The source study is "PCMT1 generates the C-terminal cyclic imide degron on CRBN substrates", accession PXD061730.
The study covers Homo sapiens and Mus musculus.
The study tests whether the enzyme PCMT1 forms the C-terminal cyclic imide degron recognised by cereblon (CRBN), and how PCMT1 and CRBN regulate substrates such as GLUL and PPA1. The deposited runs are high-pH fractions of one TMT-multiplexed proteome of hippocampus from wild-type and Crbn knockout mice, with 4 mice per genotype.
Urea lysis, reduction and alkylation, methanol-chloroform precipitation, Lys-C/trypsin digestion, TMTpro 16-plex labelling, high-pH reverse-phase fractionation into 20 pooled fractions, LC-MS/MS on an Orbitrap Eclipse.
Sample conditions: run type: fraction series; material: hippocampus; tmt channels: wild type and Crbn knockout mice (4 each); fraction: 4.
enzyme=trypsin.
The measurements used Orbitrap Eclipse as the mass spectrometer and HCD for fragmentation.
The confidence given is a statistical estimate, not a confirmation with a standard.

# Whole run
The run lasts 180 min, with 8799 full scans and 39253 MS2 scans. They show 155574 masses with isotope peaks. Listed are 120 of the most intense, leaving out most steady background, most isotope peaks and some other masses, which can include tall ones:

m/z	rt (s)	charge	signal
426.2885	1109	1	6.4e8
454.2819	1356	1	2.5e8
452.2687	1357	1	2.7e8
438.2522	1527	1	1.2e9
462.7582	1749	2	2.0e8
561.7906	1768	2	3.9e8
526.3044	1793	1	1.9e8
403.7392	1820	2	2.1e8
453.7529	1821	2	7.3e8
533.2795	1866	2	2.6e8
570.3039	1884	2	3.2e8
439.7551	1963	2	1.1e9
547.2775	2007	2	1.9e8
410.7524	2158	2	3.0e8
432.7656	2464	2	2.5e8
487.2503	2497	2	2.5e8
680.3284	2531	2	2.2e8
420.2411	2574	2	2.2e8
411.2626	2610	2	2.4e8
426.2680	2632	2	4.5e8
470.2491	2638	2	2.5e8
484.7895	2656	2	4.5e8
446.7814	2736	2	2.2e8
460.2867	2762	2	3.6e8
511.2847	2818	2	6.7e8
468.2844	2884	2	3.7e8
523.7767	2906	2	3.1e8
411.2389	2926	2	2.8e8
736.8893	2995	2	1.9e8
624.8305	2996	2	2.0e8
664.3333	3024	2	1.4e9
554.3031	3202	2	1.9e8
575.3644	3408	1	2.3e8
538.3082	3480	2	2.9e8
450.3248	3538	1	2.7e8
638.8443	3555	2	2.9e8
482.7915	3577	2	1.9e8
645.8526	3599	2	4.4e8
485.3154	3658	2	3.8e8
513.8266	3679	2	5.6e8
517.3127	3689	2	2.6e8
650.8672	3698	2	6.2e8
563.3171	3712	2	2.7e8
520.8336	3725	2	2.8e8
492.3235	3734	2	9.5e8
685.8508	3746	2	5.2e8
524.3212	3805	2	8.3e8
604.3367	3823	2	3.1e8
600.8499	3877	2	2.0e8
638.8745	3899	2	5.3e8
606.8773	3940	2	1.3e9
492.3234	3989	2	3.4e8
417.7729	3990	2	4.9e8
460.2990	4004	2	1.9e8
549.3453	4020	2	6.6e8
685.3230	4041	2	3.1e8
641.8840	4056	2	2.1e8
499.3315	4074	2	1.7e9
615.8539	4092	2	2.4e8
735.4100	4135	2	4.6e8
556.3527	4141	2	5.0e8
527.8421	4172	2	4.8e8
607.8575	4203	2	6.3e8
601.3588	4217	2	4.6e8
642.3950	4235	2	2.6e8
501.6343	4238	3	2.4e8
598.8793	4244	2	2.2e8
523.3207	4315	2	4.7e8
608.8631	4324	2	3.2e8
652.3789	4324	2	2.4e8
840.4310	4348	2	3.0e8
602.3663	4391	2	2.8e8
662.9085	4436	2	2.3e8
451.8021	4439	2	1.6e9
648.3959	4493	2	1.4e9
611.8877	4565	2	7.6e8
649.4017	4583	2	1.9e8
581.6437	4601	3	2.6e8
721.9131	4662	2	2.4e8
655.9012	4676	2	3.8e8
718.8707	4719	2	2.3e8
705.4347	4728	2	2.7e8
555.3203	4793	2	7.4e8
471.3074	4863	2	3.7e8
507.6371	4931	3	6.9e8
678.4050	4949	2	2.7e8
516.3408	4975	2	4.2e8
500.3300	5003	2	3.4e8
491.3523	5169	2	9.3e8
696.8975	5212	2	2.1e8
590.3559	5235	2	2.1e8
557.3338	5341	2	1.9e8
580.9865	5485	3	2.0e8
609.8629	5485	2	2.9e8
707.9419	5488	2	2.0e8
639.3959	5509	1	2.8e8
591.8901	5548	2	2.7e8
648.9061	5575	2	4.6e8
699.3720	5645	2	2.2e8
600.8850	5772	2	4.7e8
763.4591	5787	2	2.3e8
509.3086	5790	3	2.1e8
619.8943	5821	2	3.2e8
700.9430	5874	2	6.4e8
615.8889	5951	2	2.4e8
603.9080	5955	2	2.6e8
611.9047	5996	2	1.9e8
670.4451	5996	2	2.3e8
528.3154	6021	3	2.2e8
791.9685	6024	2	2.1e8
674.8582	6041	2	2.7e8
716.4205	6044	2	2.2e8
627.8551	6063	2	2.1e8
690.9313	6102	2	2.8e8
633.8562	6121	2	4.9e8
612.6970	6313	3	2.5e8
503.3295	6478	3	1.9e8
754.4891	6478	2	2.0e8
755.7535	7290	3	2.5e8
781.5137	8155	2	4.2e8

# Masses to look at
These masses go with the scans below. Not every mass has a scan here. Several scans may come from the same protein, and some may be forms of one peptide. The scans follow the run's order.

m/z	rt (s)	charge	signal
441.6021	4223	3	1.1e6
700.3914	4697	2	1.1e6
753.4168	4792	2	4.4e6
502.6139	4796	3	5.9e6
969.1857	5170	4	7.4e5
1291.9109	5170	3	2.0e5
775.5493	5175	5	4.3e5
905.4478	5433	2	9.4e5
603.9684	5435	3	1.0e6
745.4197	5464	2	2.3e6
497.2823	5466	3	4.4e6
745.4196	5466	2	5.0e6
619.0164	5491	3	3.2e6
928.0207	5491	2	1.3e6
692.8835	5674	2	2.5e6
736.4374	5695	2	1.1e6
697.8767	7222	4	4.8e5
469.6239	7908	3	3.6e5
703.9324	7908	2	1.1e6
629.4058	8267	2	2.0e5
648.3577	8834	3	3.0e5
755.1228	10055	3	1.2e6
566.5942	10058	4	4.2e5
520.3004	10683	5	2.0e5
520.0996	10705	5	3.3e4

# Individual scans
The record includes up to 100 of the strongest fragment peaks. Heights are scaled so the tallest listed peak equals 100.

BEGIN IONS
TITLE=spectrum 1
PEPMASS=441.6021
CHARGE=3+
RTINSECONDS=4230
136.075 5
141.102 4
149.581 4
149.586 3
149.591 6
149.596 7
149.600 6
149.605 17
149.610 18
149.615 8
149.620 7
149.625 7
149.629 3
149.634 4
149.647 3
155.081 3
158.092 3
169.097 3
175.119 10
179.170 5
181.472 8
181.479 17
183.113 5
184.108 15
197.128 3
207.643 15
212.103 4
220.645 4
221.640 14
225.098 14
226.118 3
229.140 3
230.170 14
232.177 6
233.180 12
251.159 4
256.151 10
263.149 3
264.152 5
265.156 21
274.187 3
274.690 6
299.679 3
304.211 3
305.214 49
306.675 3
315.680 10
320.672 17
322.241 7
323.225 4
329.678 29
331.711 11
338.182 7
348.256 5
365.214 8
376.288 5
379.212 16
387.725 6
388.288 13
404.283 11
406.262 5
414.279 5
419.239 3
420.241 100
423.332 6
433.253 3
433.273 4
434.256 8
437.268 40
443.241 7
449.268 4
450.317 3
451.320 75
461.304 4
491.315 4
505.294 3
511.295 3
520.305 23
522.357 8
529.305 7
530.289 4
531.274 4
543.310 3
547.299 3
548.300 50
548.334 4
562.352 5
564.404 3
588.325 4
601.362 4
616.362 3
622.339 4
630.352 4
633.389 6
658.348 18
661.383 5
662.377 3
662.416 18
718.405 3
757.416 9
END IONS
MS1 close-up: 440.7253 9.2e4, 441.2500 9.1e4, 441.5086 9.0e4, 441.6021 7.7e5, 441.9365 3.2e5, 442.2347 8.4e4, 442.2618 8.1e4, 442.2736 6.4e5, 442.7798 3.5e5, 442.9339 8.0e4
Ions assigned:
451.32: y1
274.69: y2++
662.42: y3
331.71: y3++
404.28: b1
461.30: b2
661.38: b4
757.42: b5-H2O
376.29: a1
562.35: a3
633.39: a4
305.21: cleaved tag
Suggested sequence: [TMTpro]-VGEANPK[TMTpro] - very likely
Protein: Carbonic anhydrase 1 (CA1, P00915, Homo sapiens)

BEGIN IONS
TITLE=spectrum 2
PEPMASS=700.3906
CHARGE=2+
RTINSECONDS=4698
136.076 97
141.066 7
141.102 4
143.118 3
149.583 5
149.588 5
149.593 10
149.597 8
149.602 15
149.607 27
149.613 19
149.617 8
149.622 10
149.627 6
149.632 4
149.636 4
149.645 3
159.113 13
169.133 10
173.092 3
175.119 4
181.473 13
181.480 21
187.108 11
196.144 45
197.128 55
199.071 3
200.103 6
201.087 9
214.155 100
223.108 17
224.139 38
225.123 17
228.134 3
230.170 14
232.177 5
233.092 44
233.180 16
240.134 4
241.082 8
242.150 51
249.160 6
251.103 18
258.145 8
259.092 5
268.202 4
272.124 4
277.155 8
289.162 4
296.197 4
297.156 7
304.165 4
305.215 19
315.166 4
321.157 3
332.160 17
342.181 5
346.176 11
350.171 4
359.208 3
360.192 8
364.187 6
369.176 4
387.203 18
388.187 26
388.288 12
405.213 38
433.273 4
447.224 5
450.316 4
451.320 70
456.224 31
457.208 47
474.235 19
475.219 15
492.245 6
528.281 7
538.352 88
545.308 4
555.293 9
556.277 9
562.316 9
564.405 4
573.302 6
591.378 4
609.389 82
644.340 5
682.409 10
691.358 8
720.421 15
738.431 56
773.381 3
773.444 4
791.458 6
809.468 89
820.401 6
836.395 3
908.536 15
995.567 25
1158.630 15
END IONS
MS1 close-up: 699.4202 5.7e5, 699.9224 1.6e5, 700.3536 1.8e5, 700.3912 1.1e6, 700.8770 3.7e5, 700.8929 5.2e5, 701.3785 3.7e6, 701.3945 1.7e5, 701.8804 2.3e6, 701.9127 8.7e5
Ions assigned: -
Suggested sequence: unassigned

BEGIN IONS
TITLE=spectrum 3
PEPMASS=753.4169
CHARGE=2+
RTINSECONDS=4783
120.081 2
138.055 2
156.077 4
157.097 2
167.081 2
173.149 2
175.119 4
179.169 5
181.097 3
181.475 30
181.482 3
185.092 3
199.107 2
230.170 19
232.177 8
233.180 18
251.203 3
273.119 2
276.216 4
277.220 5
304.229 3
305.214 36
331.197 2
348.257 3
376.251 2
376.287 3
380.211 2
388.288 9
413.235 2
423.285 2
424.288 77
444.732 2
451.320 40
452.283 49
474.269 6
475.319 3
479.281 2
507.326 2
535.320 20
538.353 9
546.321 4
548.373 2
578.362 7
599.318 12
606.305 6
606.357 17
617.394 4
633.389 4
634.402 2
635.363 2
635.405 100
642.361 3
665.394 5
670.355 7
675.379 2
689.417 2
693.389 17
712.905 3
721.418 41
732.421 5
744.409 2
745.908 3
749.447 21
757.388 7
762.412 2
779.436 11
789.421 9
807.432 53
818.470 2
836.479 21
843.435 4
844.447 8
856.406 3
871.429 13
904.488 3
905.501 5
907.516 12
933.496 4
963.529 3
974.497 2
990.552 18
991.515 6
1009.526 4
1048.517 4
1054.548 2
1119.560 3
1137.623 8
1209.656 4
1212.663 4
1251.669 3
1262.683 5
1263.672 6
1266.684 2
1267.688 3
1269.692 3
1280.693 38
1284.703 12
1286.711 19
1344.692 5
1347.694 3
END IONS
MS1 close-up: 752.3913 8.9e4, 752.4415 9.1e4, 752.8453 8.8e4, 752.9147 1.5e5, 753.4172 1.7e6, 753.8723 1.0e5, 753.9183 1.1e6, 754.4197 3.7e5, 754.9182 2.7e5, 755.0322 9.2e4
Ions assigned:
451.32: y1
538.35: y2
635.41: y3
749.45: y4
836.48: y5
907.52: y6
1054.55: y7
452.28: b1
599.32: b2
670.36: b3
757.39: b4
871.43: b5
617.39: y3-H2O
732.42: y4-NH3
818.47: y5-H2O
990.55: y7-CH4SO
535.32: b2-CH4SO
606.36: b3-CH4SO
693.39: b4-CH4SO
807.43: b5-CH4SO
904.49: b6-CH4SO
991.52: b7-CH4SO
424.29: a1
642.36: a3
843.44: a5
721.42: parent-CH4SO++
744.41: parent-H2O++
273.12: ASN internal
120.08: imm F
305.21: cleaved tag
Suggested sequence: [TMTpro]-FM[Oxidation]ASNPSK[TMTpro] - near certain
Protein: Sodium channel protein type 2 subunit alpha (Scn2a, B1AWN6) (or a close relative)

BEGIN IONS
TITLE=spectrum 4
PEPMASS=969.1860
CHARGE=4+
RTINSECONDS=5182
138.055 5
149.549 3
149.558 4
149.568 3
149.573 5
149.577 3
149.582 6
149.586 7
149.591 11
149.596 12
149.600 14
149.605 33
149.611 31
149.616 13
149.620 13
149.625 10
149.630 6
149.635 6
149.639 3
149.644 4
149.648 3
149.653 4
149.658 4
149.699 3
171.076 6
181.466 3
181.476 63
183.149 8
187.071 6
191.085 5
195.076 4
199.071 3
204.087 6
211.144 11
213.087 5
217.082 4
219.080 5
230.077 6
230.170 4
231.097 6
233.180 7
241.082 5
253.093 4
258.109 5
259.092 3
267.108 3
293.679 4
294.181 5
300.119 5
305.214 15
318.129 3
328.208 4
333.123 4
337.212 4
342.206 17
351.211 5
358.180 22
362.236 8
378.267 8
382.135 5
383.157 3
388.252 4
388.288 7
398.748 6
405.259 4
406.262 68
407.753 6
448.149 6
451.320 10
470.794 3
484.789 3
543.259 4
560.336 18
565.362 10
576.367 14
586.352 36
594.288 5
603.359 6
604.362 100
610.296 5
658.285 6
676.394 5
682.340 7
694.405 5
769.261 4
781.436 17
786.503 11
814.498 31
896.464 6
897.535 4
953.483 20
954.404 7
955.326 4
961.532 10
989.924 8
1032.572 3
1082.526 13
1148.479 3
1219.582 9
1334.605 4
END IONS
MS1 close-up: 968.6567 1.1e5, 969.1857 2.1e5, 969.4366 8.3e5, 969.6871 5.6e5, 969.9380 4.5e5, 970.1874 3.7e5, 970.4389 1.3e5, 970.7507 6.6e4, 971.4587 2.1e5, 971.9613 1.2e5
Ions assigned:
451.32: y1
565.36: y2
694.41: y3
781.44: y4
896.46: y5
953.48: y6
1082.53: y7
1219.58: y8
610.30: y8++
1334.61: y9
954.40: y14++
989.92: y15++
1148.48: y18++
406.26: b1
604.36: b3
814.50: b5
961.53: b6
1032.57: b7
676.39: y3-H2O
586.35: b3-H2O
897.54: b6-CH4SO
378.27: a1
576.37: a3
786.50: a5
258.11: EAG internal
300.12: STE-H2O internal
318.13: STE internal
333.12: M[Oxidation]AN internal
358.18: PLM[Oxidation] internal
382.14: EDH internal
448.15: M[Oxidation]AND internal
543.26: PLM[Oxidation]AN internal
658.29: PLM[Oxidation]AND internal
305.21: cleaved tag
Suggested sequence: [TMTpro]-TPTPLM[Oxidation]ANDSTETSEAGEEEEDHEGDSENK[TMTpro] - near certain
Protein: Synaptic vesicle membrane protein VAT-1 homolog-like (Vat1l, Q80TB8)

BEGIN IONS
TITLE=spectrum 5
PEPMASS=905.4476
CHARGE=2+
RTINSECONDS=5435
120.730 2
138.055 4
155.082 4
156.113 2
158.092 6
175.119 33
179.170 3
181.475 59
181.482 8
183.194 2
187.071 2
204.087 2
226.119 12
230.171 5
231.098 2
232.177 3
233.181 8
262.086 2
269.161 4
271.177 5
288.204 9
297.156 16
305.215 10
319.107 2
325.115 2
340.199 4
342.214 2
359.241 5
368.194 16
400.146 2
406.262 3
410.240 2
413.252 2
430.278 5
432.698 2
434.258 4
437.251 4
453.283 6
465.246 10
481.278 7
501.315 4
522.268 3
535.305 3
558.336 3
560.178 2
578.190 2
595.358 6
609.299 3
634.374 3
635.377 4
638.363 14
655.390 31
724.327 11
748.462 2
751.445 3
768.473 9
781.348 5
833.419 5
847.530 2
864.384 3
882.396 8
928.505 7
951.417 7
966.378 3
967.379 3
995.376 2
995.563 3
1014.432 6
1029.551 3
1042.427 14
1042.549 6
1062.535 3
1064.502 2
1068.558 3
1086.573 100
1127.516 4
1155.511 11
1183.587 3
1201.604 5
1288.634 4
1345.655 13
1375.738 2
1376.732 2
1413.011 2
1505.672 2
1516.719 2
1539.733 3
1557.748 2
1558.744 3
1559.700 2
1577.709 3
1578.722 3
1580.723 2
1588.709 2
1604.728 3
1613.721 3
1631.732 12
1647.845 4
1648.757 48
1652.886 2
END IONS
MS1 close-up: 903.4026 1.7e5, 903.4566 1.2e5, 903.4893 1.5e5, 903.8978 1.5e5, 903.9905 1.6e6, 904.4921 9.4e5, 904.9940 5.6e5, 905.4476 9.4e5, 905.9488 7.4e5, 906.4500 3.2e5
Ions assigned:
175.12: y1
288.20: y2
359.24: y3
430.28: y4
501.32: y5
558.34: y6
655.39: y7
768.47: y8
928.51: y9
1029.55: y10
1086.57: y11
1201.60: y12
1288.63: y13
1345.66: y14
465.25: b1
522.27: b2
609.30: b3
724.33: b4
781.35: b5
882.40: b6
1042.43: b7
1155.51: b8
158.09: y1-NH3
271.18: y2-NH3
342.21: y3-NH3
413.25: y4-NH3
638.36: y7-NH3
751.45: y8-NH3
1068.56: y11-H2O
1183.59: y12-H2O
864.38: b6-H2O
437.25: a1
1014.43: a7
1127.52: a8
155.08: PG internal
226.12: PGA internal
262.09: TC[Carbamidomethyl] internal
297.16: PGAA internal
319.11: GTC[Carbamidomethyl] internal
368.19: PGAAA internal
481.28: PGAAAL internal
305.22: cleaved tag
Suggested sequence: [TMTpro]-C[Carbamidomethyl]GSDGTC[Carbamidomethyl]LPGAAALR - near certain
Protein: Cadherin-15 (Cdh15, P33146)

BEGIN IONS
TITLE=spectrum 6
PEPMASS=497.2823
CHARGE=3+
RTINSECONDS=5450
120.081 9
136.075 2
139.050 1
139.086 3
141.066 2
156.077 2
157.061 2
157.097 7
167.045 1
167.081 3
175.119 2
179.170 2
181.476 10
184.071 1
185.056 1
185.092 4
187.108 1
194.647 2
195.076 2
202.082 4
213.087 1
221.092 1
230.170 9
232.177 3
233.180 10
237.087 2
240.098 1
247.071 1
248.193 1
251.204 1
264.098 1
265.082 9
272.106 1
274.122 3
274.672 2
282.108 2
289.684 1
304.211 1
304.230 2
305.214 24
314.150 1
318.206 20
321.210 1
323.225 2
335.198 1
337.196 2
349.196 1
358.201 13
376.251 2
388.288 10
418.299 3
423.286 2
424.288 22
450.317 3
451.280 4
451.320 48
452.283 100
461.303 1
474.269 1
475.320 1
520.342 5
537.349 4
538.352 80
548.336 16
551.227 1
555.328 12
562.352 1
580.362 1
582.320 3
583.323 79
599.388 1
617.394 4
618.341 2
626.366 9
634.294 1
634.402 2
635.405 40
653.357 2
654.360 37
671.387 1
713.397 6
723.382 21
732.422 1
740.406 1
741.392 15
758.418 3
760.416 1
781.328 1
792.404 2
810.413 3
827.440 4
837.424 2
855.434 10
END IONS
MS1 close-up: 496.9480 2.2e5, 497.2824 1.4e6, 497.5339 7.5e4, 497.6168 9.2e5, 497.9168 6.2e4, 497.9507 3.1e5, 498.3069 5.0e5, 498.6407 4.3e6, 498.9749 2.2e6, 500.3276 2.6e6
Relative to scan 3, the neutral mass is about 15.99 Da lighter. The peaks in common include scan 3's b1, y1, y2 and y3. Shifted by that mass: scan 3's b2 to 583.32, b3 to 654.36, b4 to 741.39, b5 to 855.43.
Ions assigned:
451.32: y1
538.35: y2
635.41: y3
318.21: y3++
452.28: b1
583.32: b2
654.36: b3
741.39: b4
855.43: b5
520.34: y2-H2O
617.39: y3-H2O
732.42: y4-NH3
723.38: b4-H2O
837.42: b5-H2O
424.29: a1
555.33: a2
626.37: a3
713.40: a4
827.44: a5
157.10: PS-CO internal
167.08: PS-H2O internal
184.07: SN-H2O internal
185.09: PS internal
202.08: SN internal
120.08: imm F
305.21: cleaved tag
Suggested sequence: [TMTpro]-FMASNPSK[TMTpro] - very likely
Protein: Sodium channel protein type 2 subunit alpha (Scn2a, B1AWN6) (or a close relative)

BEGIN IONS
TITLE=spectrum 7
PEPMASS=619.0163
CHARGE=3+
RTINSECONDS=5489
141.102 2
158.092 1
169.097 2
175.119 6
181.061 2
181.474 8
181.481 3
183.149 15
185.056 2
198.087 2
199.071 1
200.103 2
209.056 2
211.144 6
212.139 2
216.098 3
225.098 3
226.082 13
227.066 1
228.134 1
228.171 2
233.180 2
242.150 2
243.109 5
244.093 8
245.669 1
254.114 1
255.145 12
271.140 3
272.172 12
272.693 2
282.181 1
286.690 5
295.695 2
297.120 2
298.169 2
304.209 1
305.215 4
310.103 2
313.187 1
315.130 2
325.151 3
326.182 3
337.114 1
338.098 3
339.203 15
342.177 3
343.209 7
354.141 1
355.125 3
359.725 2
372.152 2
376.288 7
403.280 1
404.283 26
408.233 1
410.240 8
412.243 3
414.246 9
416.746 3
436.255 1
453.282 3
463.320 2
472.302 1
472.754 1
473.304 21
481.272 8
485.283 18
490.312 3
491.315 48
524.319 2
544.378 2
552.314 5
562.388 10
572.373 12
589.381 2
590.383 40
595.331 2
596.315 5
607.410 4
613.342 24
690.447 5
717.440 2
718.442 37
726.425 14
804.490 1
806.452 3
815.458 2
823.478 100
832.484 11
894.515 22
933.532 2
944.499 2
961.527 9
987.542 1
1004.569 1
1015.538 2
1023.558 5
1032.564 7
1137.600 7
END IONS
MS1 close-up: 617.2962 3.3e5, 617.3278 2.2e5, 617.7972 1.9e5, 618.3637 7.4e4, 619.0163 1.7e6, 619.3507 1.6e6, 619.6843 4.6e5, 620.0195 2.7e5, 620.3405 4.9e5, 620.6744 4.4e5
Ions assigned:
175.12: y1
272.17: y2
343.21: y3
414.25: y4
485.28: y5
613.34: y6
726.43: y7
823.48: y8
412.24: y8++
894.52: y9
1023.56: y10
1137.60: y11
404.28: b1
491.32: b2
590.38: b3
718.44: b4
832.48: b5
961.53: b6
1032.56: b7
158.09: y1-NH3
255.15: y2-NH3
326.18: y3-NH3
596.32: y6-NH3
806.45: y8-NH3
473.30: b2-H2O
572.37: b3-H2O
815.46: b5-NH3
944.50: b6-NH3
1015.54: b7-NH3
376.29: a1
463.32: a2
562.39: a3
690.45: a4
804.49: a5
933.53: a6
1004.57: a7
141.10: AP-CO internal
169.10: AP internal
183.15: PL-CO internal
200.10: QA internal
211.14: PL internal
216.10: NE-CO internal
226.08: NE-H2O internal
228.13: VQ internal
242.15: LQ internal
243.11: QN internal
244.09: NE internal
271.14: QAA internal
282.18: APL internal
297.12: NEA-H2O internal
313.19: LQA internal
315.13: NEA internal
339.20: PLQ internal
342.18: VQN internal
354.14: QNE-H2O internal
372.15: QNE internal
410.24: APLQ internal
552.31: PLQAAA internal
305.22: cleaved tag
Suggested sequence: [TMTpro]-VSVQNEAPLQAAAPR - near certain
Protein: Cadherin-15 (Cdh15, P33146)

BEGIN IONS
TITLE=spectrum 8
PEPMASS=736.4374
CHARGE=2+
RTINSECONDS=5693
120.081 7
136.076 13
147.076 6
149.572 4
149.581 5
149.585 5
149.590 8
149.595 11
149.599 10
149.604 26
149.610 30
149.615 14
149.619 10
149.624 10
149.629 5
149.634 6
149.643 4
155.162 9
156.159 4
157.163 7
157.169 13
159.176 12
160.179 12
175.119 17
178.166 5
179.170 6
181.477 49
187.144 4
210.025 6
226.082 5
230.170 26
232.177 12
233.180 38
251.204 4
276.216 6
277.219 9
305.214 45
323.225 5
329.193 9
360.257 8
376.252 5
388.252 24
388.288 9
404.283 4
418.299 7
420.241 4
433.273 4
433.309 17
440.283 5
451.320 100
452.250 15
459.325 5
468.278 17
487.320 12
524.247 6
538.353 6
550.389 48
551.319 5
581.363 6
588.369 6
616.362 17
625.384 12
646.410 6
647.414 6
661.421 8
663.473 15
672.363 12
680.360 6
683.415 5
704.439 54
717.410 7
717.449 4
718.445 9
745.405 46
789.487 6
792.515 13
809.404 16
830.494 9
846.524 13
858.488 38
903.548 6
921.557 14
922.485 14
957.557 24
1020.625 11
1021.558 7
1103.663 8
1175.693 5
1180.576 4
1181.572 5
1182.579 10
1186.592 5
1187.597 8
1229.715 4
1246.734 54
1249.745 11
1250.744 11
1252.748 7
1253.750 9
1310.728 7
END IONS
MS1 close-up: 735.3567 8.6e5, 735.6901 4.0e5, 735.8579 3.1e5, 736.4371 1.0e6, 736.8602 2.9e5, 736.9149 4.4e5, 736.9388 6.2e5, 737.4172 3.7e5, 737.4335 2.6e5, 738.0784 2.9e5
Ions assigned:
451.32: y1
550.39: y2
663.47: y3
792.52: y4
921.56: y5
1020.63: y6
452.25: b1
551.32: b2
680.36: b3
809.40: b4
922.49: b5
1021.56: b6
433.31: y1-H2O
388.25: y4-NH3++
903.55: y5-H2O
487.32: b2-CH4SO
616.36: b3-CH4SO
745.41: b4-CH4SO
858.49: b5-CH4SO
957.56: b6-CH4SO
704.44: parent-CH4SO++
305.21: cleaved tag
Suggested sequence: [TMTpro]-M[Oxidation]VEEIVK[TMTpro] - near certain
Protein: Fibrinogen gamma chain (Fgg, Q8VCM7)

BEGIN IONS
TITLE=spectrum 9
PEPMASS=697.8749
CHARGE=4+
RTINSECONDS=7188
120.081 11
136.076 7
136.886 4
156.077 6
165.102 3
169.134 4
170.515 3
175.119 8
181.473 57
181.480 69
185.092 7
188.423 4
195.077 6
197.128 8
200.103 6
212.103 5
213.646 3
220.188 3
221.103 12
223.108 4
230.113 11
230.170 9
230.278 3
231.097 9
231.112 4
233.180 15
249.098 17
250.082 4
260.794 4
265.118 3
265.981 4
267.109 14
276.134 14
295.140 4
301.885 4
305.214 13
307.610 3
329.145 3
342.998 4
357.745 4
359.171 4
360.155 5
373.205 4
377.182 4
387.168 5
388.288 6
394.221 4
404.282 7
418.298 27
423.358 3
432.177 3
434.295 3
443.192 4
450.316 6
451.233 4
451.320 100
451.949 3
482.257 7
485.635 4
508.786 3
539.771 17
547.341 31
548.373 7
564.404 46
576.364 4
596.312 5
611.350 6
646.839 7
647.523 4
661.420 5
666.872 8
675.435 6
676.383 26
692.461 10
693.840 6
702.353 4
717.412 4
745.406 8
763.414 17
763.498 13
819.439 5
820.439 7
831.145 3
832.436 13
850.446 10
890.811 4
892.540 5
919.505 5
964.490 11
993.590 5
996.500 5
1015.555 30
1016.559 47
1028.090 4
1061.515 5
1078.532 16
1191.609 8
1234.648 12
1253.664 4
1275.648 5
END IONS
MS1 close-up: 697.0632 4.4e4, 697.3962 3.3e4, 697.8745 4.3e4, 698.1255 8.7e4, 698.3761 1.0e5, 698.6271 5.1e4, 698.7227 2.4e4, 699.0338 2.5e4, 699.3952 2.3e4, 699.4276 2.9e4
Ions assigned:
451.32: y1
564.40: y2
692.46: y3
763.50: y4
892.54: y5
611.35: y8++
418.30: b1
547.34: b2
676.38: b3
763.41: b4
850.45: b5
964.49: b6
1078.53: b7
1191.61: b8
434.30: y1-NH3
675.44: y3-NH3
745.41: b4-H2O
832.44: b5-H2O
1061.52: b7-NH3
1275.65: b9-NH3
329.15: EAQ internal
359.17: TQF-H2O internal
377.18: TQF internal
120.08: imm F
305.21: cleaved tag
Suggested sequence: [TMTpro]-LEESSNNLTQFQ[Deamidated]TVEAQLK[TMTpro] - toss-up; [TMTpro]-LEESSNNLTQ[Deamidated]FQTVEAQLK[TMTpro] - long shot
Protein: Dystonin (DST, Q03001, Homo sapiens)

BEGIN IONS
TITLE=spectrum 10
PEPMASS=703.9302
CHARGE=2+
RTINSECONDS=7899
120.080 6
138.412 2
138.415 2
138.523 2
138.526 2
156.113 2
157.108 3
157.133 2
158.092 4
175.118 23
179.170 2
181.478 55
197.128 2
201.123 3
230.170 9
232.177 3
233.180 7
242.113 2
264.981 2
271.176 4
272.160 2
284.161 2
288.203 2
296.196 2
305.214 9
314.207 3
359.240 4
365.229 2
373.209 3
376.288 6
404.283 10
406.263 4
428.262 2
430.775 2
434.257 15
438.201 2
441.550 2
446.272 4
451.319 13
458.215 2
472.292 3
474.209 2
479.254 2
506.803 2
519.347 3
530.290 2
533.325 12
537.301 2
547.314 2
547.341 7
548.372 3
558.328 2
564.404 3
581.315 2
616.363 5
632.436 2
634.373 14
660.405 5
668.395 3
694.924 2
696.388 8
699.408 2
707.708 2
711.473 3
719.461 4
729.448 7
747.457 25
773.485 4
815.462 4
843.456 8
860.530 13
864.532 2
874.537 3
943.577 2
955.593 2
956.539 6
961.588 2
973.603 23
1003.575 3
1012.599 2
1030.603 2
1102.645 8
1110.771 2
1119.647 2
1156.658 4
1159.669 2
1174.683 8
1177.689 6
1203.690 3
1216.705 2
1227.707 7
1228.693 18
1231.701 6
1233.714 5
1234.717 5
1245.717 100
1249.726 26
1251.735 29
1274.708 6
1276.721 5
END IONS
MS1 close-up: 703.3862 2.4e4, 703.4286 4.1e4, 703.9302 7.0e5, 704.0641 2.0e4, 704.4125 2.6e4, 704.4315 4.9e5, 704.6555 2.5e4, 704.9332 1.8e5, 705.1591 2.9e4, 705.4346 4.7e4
Ions assigned:
175.12: y1
288.20: y2
359.24: y3
446.27: y4
547.31: y5
660.41: y6
773.49: y7
973.60: y9
434.26: b1
547.34: b2
634.37: b3
747.46: b4
961.59: b6
1119.65: b8
157.11: y1-H2O
158.09: y1-NH3
271.18: y2-NH3
428.26: y4-H2O
530.29: y5-NH3
955.59: y9-H2O
616.36: b3-H2O
729.45: b4-H2O
943.58: b6-H2O
1030.60: b7-H2O
406.26: a1
519.35: a2
719.46: a4
694.92: parent-H2O++
272.16: SAL internal
296.20: ISI-H2O internal
314.21: ISI internal
373.21: ITSA internal
305.21: cleaved tag
Suggested sequence: [TMTpro]-EISIITSALR - near certain
Protein: Integrator complex subunit 10 (Ints10, Q8K2A7)

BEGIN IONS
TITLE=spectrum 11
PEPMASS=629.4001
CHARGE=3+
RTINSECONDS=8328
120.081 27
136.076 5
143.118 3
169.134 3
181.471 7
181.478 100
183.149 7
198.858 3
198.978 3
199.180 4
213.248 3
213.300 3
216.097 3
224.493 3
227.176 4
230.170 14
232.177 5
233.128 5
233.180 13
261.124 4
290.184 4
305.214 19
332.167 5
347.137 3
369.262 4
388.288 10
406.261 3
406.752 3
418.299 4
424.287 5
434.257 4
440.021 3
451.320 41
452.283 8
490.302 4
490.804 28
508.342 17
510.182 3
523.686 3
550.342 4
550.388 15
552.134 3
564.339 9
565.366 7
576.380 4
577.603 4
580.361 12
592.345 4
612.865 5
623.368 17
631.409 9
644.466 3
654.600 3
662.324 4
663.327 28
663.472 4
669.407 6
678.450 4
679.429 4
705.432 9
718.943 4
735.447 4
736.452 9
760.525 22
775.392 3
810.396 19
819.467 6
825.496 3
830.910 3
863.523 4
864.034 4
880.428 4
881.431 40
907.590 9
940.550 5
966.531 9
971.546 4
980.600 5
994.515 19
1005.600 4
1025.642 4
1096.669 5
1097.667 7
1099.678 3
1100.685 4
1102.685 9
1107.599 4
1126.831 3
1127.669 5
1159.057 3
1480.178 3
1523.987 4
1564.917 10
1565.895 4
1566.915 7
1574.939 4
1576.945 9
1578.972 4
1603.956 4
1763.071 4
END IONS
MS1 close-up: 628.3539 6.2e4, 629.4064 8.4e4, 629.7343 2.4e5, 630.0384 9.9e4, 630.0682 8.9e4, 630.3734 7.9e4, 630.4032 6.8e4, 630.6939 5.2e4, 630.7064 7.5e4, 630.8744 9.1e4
Ions assigned: -
Suggested sequence: none found

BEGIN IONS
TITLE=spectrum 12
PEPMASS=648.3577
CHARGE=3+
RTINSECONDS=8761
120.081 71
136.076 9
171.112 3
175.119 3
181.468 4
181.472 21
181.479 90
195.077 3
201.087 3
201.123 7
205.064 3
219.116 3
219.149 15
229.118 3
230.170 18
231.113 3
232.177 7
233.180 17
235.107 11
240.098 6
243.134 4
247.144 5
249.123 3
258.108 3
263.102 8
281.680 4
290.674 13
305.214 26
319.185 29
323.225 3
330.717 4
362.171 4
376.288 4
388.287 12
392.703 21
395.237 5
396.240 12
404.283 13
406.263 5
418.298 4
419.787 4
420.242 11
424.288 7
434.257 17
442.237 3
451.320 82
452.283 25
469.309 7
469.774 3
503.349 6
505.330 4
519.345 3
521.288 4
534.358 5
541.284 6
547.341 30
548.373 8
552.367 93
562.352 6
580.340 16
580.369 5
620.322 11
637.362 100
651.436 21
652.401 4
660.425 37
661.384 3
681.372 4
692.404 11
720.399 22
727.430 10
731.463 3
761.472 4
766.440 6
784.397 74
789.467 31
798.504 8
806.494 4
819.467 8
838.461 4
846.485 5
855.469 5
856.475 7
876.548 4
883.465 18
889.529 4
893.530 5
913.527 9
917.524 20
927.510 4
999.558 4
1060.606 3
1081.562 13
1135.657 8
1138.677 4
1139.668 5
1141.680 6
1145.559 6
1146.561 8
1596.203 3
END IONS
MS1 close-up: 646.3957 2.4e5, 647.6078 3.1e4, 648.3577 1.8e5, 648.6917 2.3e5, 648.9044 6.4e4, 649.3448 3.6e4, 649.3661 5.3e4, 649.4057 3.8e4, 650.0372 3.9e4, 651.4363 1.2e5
Ions assigned:
451.32: y1
552.37: y2
651.44: y3
798.50: y4
913.53: y5
1060.61: y6
452.28: b1
580.34: b2
637.36: b3
784.40: b4
883.47: b5
1145.56: b7
534.36: y2-H2O
720.40: b4-CH4SO
819.47: b5-CH4SO
1081.56: b7-CH4SO
424.29: a1
855.47: a5
201.12: VT internal
205.06: GM[Oxidation] internal
219.15: VF-CO internal
235.11: FD-CO internal
247.14: VF internal
263.10: FD internal
362.17: VFD internal
120.08: imm F
305.21: cleaved tag
1146.56: b7 isotope
Suggested sequence: [TMTpro]-FQGM[Oxidation]VFDFVTK[TMTpro] - near certain
Protein: Sodium channel protein type 2 subunit alpha (Scn2a, B1AWN6)

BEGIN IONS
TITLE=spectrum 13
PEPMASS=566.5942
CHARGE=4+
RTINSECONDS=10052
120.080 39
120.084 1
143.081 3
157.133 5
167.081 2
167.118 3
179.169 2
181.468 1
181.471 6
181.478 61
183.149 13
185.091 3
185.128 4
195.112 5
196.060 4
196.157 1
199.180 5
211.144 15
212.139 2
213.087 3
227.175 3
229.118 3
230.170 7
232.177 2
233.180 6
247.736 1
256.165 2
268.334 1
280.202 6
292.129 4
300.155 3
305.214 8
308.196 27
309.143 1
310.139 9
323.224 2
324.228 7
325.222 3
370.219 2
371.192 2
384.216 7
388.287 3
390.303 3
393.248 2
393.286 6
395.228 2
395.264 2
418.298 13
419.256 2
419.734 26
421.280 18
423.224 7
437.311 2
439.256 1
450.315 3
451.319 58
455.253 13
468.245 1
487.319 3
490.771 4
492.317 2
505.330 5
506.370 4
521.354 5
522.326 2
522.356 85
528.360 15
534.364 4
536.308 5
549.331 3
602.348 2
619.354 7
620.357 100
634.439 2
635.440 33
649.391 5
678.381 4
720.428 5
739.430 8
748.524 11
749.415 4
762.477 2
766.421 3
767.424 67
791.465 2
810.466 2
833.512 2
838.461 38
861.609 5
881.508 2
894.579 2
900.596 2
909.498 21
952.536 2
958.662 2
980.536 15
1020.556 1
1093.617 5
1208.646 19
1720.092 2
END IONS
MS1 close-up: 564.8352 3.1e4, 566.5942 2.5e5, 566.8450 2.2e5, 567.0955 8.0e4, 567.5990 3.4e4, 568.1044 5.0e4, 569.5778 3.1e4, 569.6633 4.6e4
Ions assigned:
451.32: y1
522.36: y2
635.44: y3
748.52: y4
861.61: y5
958.66: y6
528.36: y7++
418.30: b1
505.33: b2
620.36: b3
767.42: b4
838.46: b5
909.50: b6
980.54: b7
1093.62: b8
1208.65: b9
487.32: b2-H2O
602.35: b3-H2O
749.42: b4-H2O
390.30: a1
739.43: a4
810.47: a5
881.51: a6
952.54: a7
143.08: AA internal
157.13: AL-CO internal
167.12: PP-CO internal
183.15: PL-CO internal
185.09: DP-CO internal
185.13: AL internal
195.11: PP internal
199.18: LL-CO internal
211.14: PL internal
213.09: DP internal
227.18: LL internal
229.12: LD internal
256.17: AAL internal
300.16: ALD internal
308.20: PPL internal
310.14: DPP internal
324.23: PLL internal
371.19: AALD internal
421.28: PPLL internal
423.22: LDPP internal
437.31: PLLI internal
534.36: PPLLI internal
120.08: imm F
305.21: cleaved tag
Suggested sequence: [TMTpro]-LSDFAAALDPPLLIAK[TMTpro] - near certain
Protein: Sodium channel protein type 2 subunit alpha (Scn2a, B1AWN6) (or a close relative)

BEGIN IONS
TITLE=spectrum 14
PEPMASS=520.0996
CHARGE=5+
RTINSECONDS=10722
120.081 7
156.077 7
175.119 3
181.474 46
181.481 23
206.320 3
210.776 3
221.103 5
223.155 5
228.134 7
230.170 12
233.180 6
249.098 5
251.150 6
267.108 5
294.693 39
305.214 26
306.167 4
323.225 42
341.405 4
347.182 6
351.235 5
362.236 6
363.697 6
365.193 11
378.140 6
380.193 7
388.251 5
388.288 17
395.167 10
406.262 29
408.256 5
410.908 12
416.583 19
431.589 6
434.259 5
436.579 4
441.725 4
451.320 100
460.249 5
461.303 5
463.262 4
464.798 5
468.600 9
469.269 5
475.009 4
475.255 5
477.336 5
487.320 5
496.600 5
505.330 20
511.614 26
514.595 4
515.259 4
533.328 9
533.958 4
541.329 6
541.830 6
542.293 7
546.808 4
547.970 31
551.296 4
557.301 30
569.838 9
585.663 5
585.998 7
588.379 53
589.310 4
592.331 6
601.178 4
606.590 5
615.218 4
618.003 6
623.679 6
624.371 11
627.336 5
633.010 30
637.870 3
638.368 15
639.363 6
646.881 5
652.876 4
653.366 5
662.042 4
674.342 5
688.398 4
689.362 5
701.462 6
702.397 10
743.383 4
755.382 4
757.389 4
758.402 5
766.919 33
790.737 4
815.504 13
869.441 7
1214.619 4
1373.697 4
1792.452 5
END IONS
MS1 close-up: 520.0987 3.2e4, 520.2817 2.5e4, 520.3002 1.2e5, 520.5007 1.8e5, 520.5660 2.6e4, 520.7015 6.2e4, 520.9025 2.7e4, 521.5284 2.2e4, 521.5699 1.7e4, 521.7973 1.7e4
Ions assigned:
451.32: y1
588.38: y2
294.69: y2++
701.46: y3
351.24: y3++
815.50: y4
408.26: y4++
464.80: y5++
637.87: b9++
702.40: b10++
365.19: NIH internal
305.21: cleaved tag
638.37: b9++ isotope
Suggested sequence: [TMTpro]-SAINEVVTREYTINIHK[TMTpro] at M+1 - toss-up; [TMTpro]-SAIN[Deamidated]EVVTREYTINIHK[TMTpro] - long shot; [TMTpro]-SIANEVVTREYTINIHK[TMTpro] at M+1 - long shot
Protein: Large ribosomal subunit protein eL31 (Rpl31, P62900), if the peptide is right

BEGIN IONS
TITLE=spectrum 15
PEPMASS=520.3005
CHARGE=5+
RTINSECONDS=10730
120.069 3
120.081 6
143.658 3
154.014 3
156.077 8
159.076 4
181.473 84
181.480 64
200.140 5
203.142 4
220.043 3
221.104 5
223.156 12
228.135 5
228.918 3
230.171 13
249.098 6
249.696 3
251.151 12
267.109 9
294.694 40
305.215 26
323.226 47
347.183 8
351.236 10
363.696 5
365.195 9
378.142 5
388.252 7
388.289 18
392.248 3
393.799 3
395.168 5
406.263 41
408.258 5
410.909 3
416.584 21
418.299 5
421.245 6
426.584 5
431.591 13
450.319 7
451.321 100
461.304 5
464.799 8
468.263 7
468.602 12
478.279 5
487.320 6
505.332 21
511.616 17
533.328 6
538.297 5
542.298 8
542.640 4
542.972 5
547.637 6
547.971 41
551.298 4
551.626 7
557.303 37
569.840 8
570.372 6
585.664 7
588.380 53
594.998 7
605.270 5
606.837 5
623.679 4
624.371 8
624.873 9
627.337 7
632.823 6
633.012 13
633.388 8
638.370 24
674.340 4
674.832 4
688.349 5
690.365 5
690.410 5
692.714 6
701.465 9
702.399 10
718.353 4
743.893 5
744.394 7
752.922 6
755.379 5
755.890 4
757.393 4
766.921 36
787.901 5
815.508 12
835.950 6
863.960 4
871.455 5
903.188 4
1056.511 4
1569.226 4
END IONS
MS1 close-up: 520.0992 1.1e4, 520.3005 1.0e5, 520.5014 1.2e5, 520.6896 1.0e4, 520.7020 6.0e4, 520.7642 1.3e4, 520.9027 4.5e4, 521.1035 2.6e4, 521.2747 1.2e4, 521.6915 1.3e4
Ions assigned:
451.32: y1
588.38: y2
294.69: y2++
701.47: y3
351.24: y3++
815.51: y4
408.26: y4++
464.80: y5++
392.25: b1
690.41: b4
702.40: b10++
570.37: y2-H2O
365.20: NIH internal
478.28: INIH internal
305.22: cleaved tag
Suggested sequence: [TMTpro]-SAINEVVTREYTINIHK[TMTpro] at M+2 - very likely; [TMTpro]-SIANEVVTREYTINIHK[TMTpro] at M+2 - long shot
These differ by one swap of neighbours.
Protein: Large ribosomal subunit protein eL31 (Rpl31, P62900)

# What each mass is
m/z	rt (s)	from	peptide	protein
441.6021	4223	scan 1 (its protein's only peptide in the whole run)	[TMTpro]-VGEANPK[TMTpro]	CA1 (rests on one peptide)
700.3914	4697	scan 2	unknown	-
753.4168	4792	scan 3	[TMTpro]-FM[Oxidation]ASNPSK[TMTpro]	Scn2a (or a close relative)
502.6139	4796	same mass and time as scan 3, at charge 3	[TMTpro]-FM[Oxidation]ASNPSK[TMTpro]	Scn2a (or a close relative)
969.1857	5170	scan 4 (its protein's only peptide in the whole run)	[TMTpro]-TPTPLM[Oxidation]ANDSTETSEAGEEEEDHEGDSENK[TMTpro]	Vat1l (rests on one peptide)
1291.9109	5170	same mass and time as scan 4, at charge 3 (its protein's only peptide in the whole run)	[TMTpro]-TPTPLM[Oxidation]ANDSTETSEAGEEEEDHEGDSENK[TMTpro]	Vat1l (rests on one peptide)
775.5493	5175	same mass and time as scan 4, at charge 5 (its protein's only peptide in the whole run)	[TMTpro]-TPTPLM[Oxidation]ANDSTETSEAGEEEEDHEGDSENK[TMTpro]	Vat1l (rests on one peptide)
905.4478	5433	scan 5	[TMTpro]-C[Carbamidomethyl]GSDGTC[Carbamidomethyl]LPGAAALR	Cdh15
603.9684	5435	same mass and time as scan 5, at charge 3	[TMTpro]-C[Carbamidomethyl]GSDGTC[Carbamidomethyl]LPGAAALR	Cdh15
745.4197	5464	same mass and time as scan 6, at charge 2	[TMTpro]-FMASNPSK[TMTpro]	Scn2a (or a close relative)
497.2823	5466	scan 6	[TMTpro]-FMASNPSK[TMTpro]	Scn2a (or a close relative)
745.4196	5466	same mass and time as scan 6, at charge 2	[TMTpro]-FMASNPSK[TMTpro]	Scn2a (or a close relative)
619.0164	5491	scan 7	[TMTpro]-VSVQNEAPLQAAAPR	Cdh15
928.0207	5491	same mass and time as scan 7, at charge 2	[TMTpro]-VSVQNEAPLQAAAPR	Cdh15
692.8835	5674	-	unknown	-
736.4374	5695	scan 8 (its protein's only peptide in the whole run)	[TMTpro]-M[Oxidation]VEEIVK[TMTpro]	Fgg (rests on one peptide)
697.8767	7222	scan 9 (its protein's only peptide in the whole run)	[TMTpro]-LEESSNNLTQFQ[Deamidated]TVEAQLK[TMTpro] (uncertain)	DST (rests on one peptide)
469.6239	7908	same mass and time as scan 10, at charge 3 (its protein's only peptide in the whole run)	[TMTpro]-EISIITSALR	Ints10 (rests on one peptide)
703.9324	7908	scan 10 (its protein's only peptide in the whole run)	[TMTpro]-EISIITSALR	Ints10 (rests on one peptide)
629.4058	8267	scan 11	unknown	-
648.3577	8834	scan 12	[TMTpro]-FQGM[Oxidation]VFDFVTK[TMTpro]	Scn2a
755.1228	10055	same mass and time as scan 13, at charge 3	[TMTpro]-LSDFAAALDPPLLIAK[TMTpro]	Scn2a (or a close relative)
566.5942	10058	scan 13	[TMTpro]-LSDFAAALDPPLLIAK[TMTpro]	Scn2a (or a close relative)
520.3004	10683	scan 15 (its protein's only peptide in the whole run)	[TMTpro]-SAINEVVTREYTINIHK[TMTpro] at M+2	Rpl31 (rests on one peptide)
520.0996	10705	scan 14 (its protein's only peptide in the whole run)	[TMTpro]-SAINEVVTREYTINIHK[TMTpro] at M+1 (uncertain)	Rpl31, if the peptide is right (rests on one peptide)

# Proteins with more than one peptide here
- Scans 3, 6, 12 and 13: 3 peptides of Sodium channel protein type 2 subunit alpha (Scn2a, B1AWN6). These scans cover residues 1521-1531, 1819-1834 and 1884-1891 of its 2006 residues. 2 of the peptides could also come from a close relative.
- Scans 5 and 7: 2 peptides of Cadherin-15 (Cdh15, P33146). These scans cover residues 339-353 and 581-595 of its 784 residues.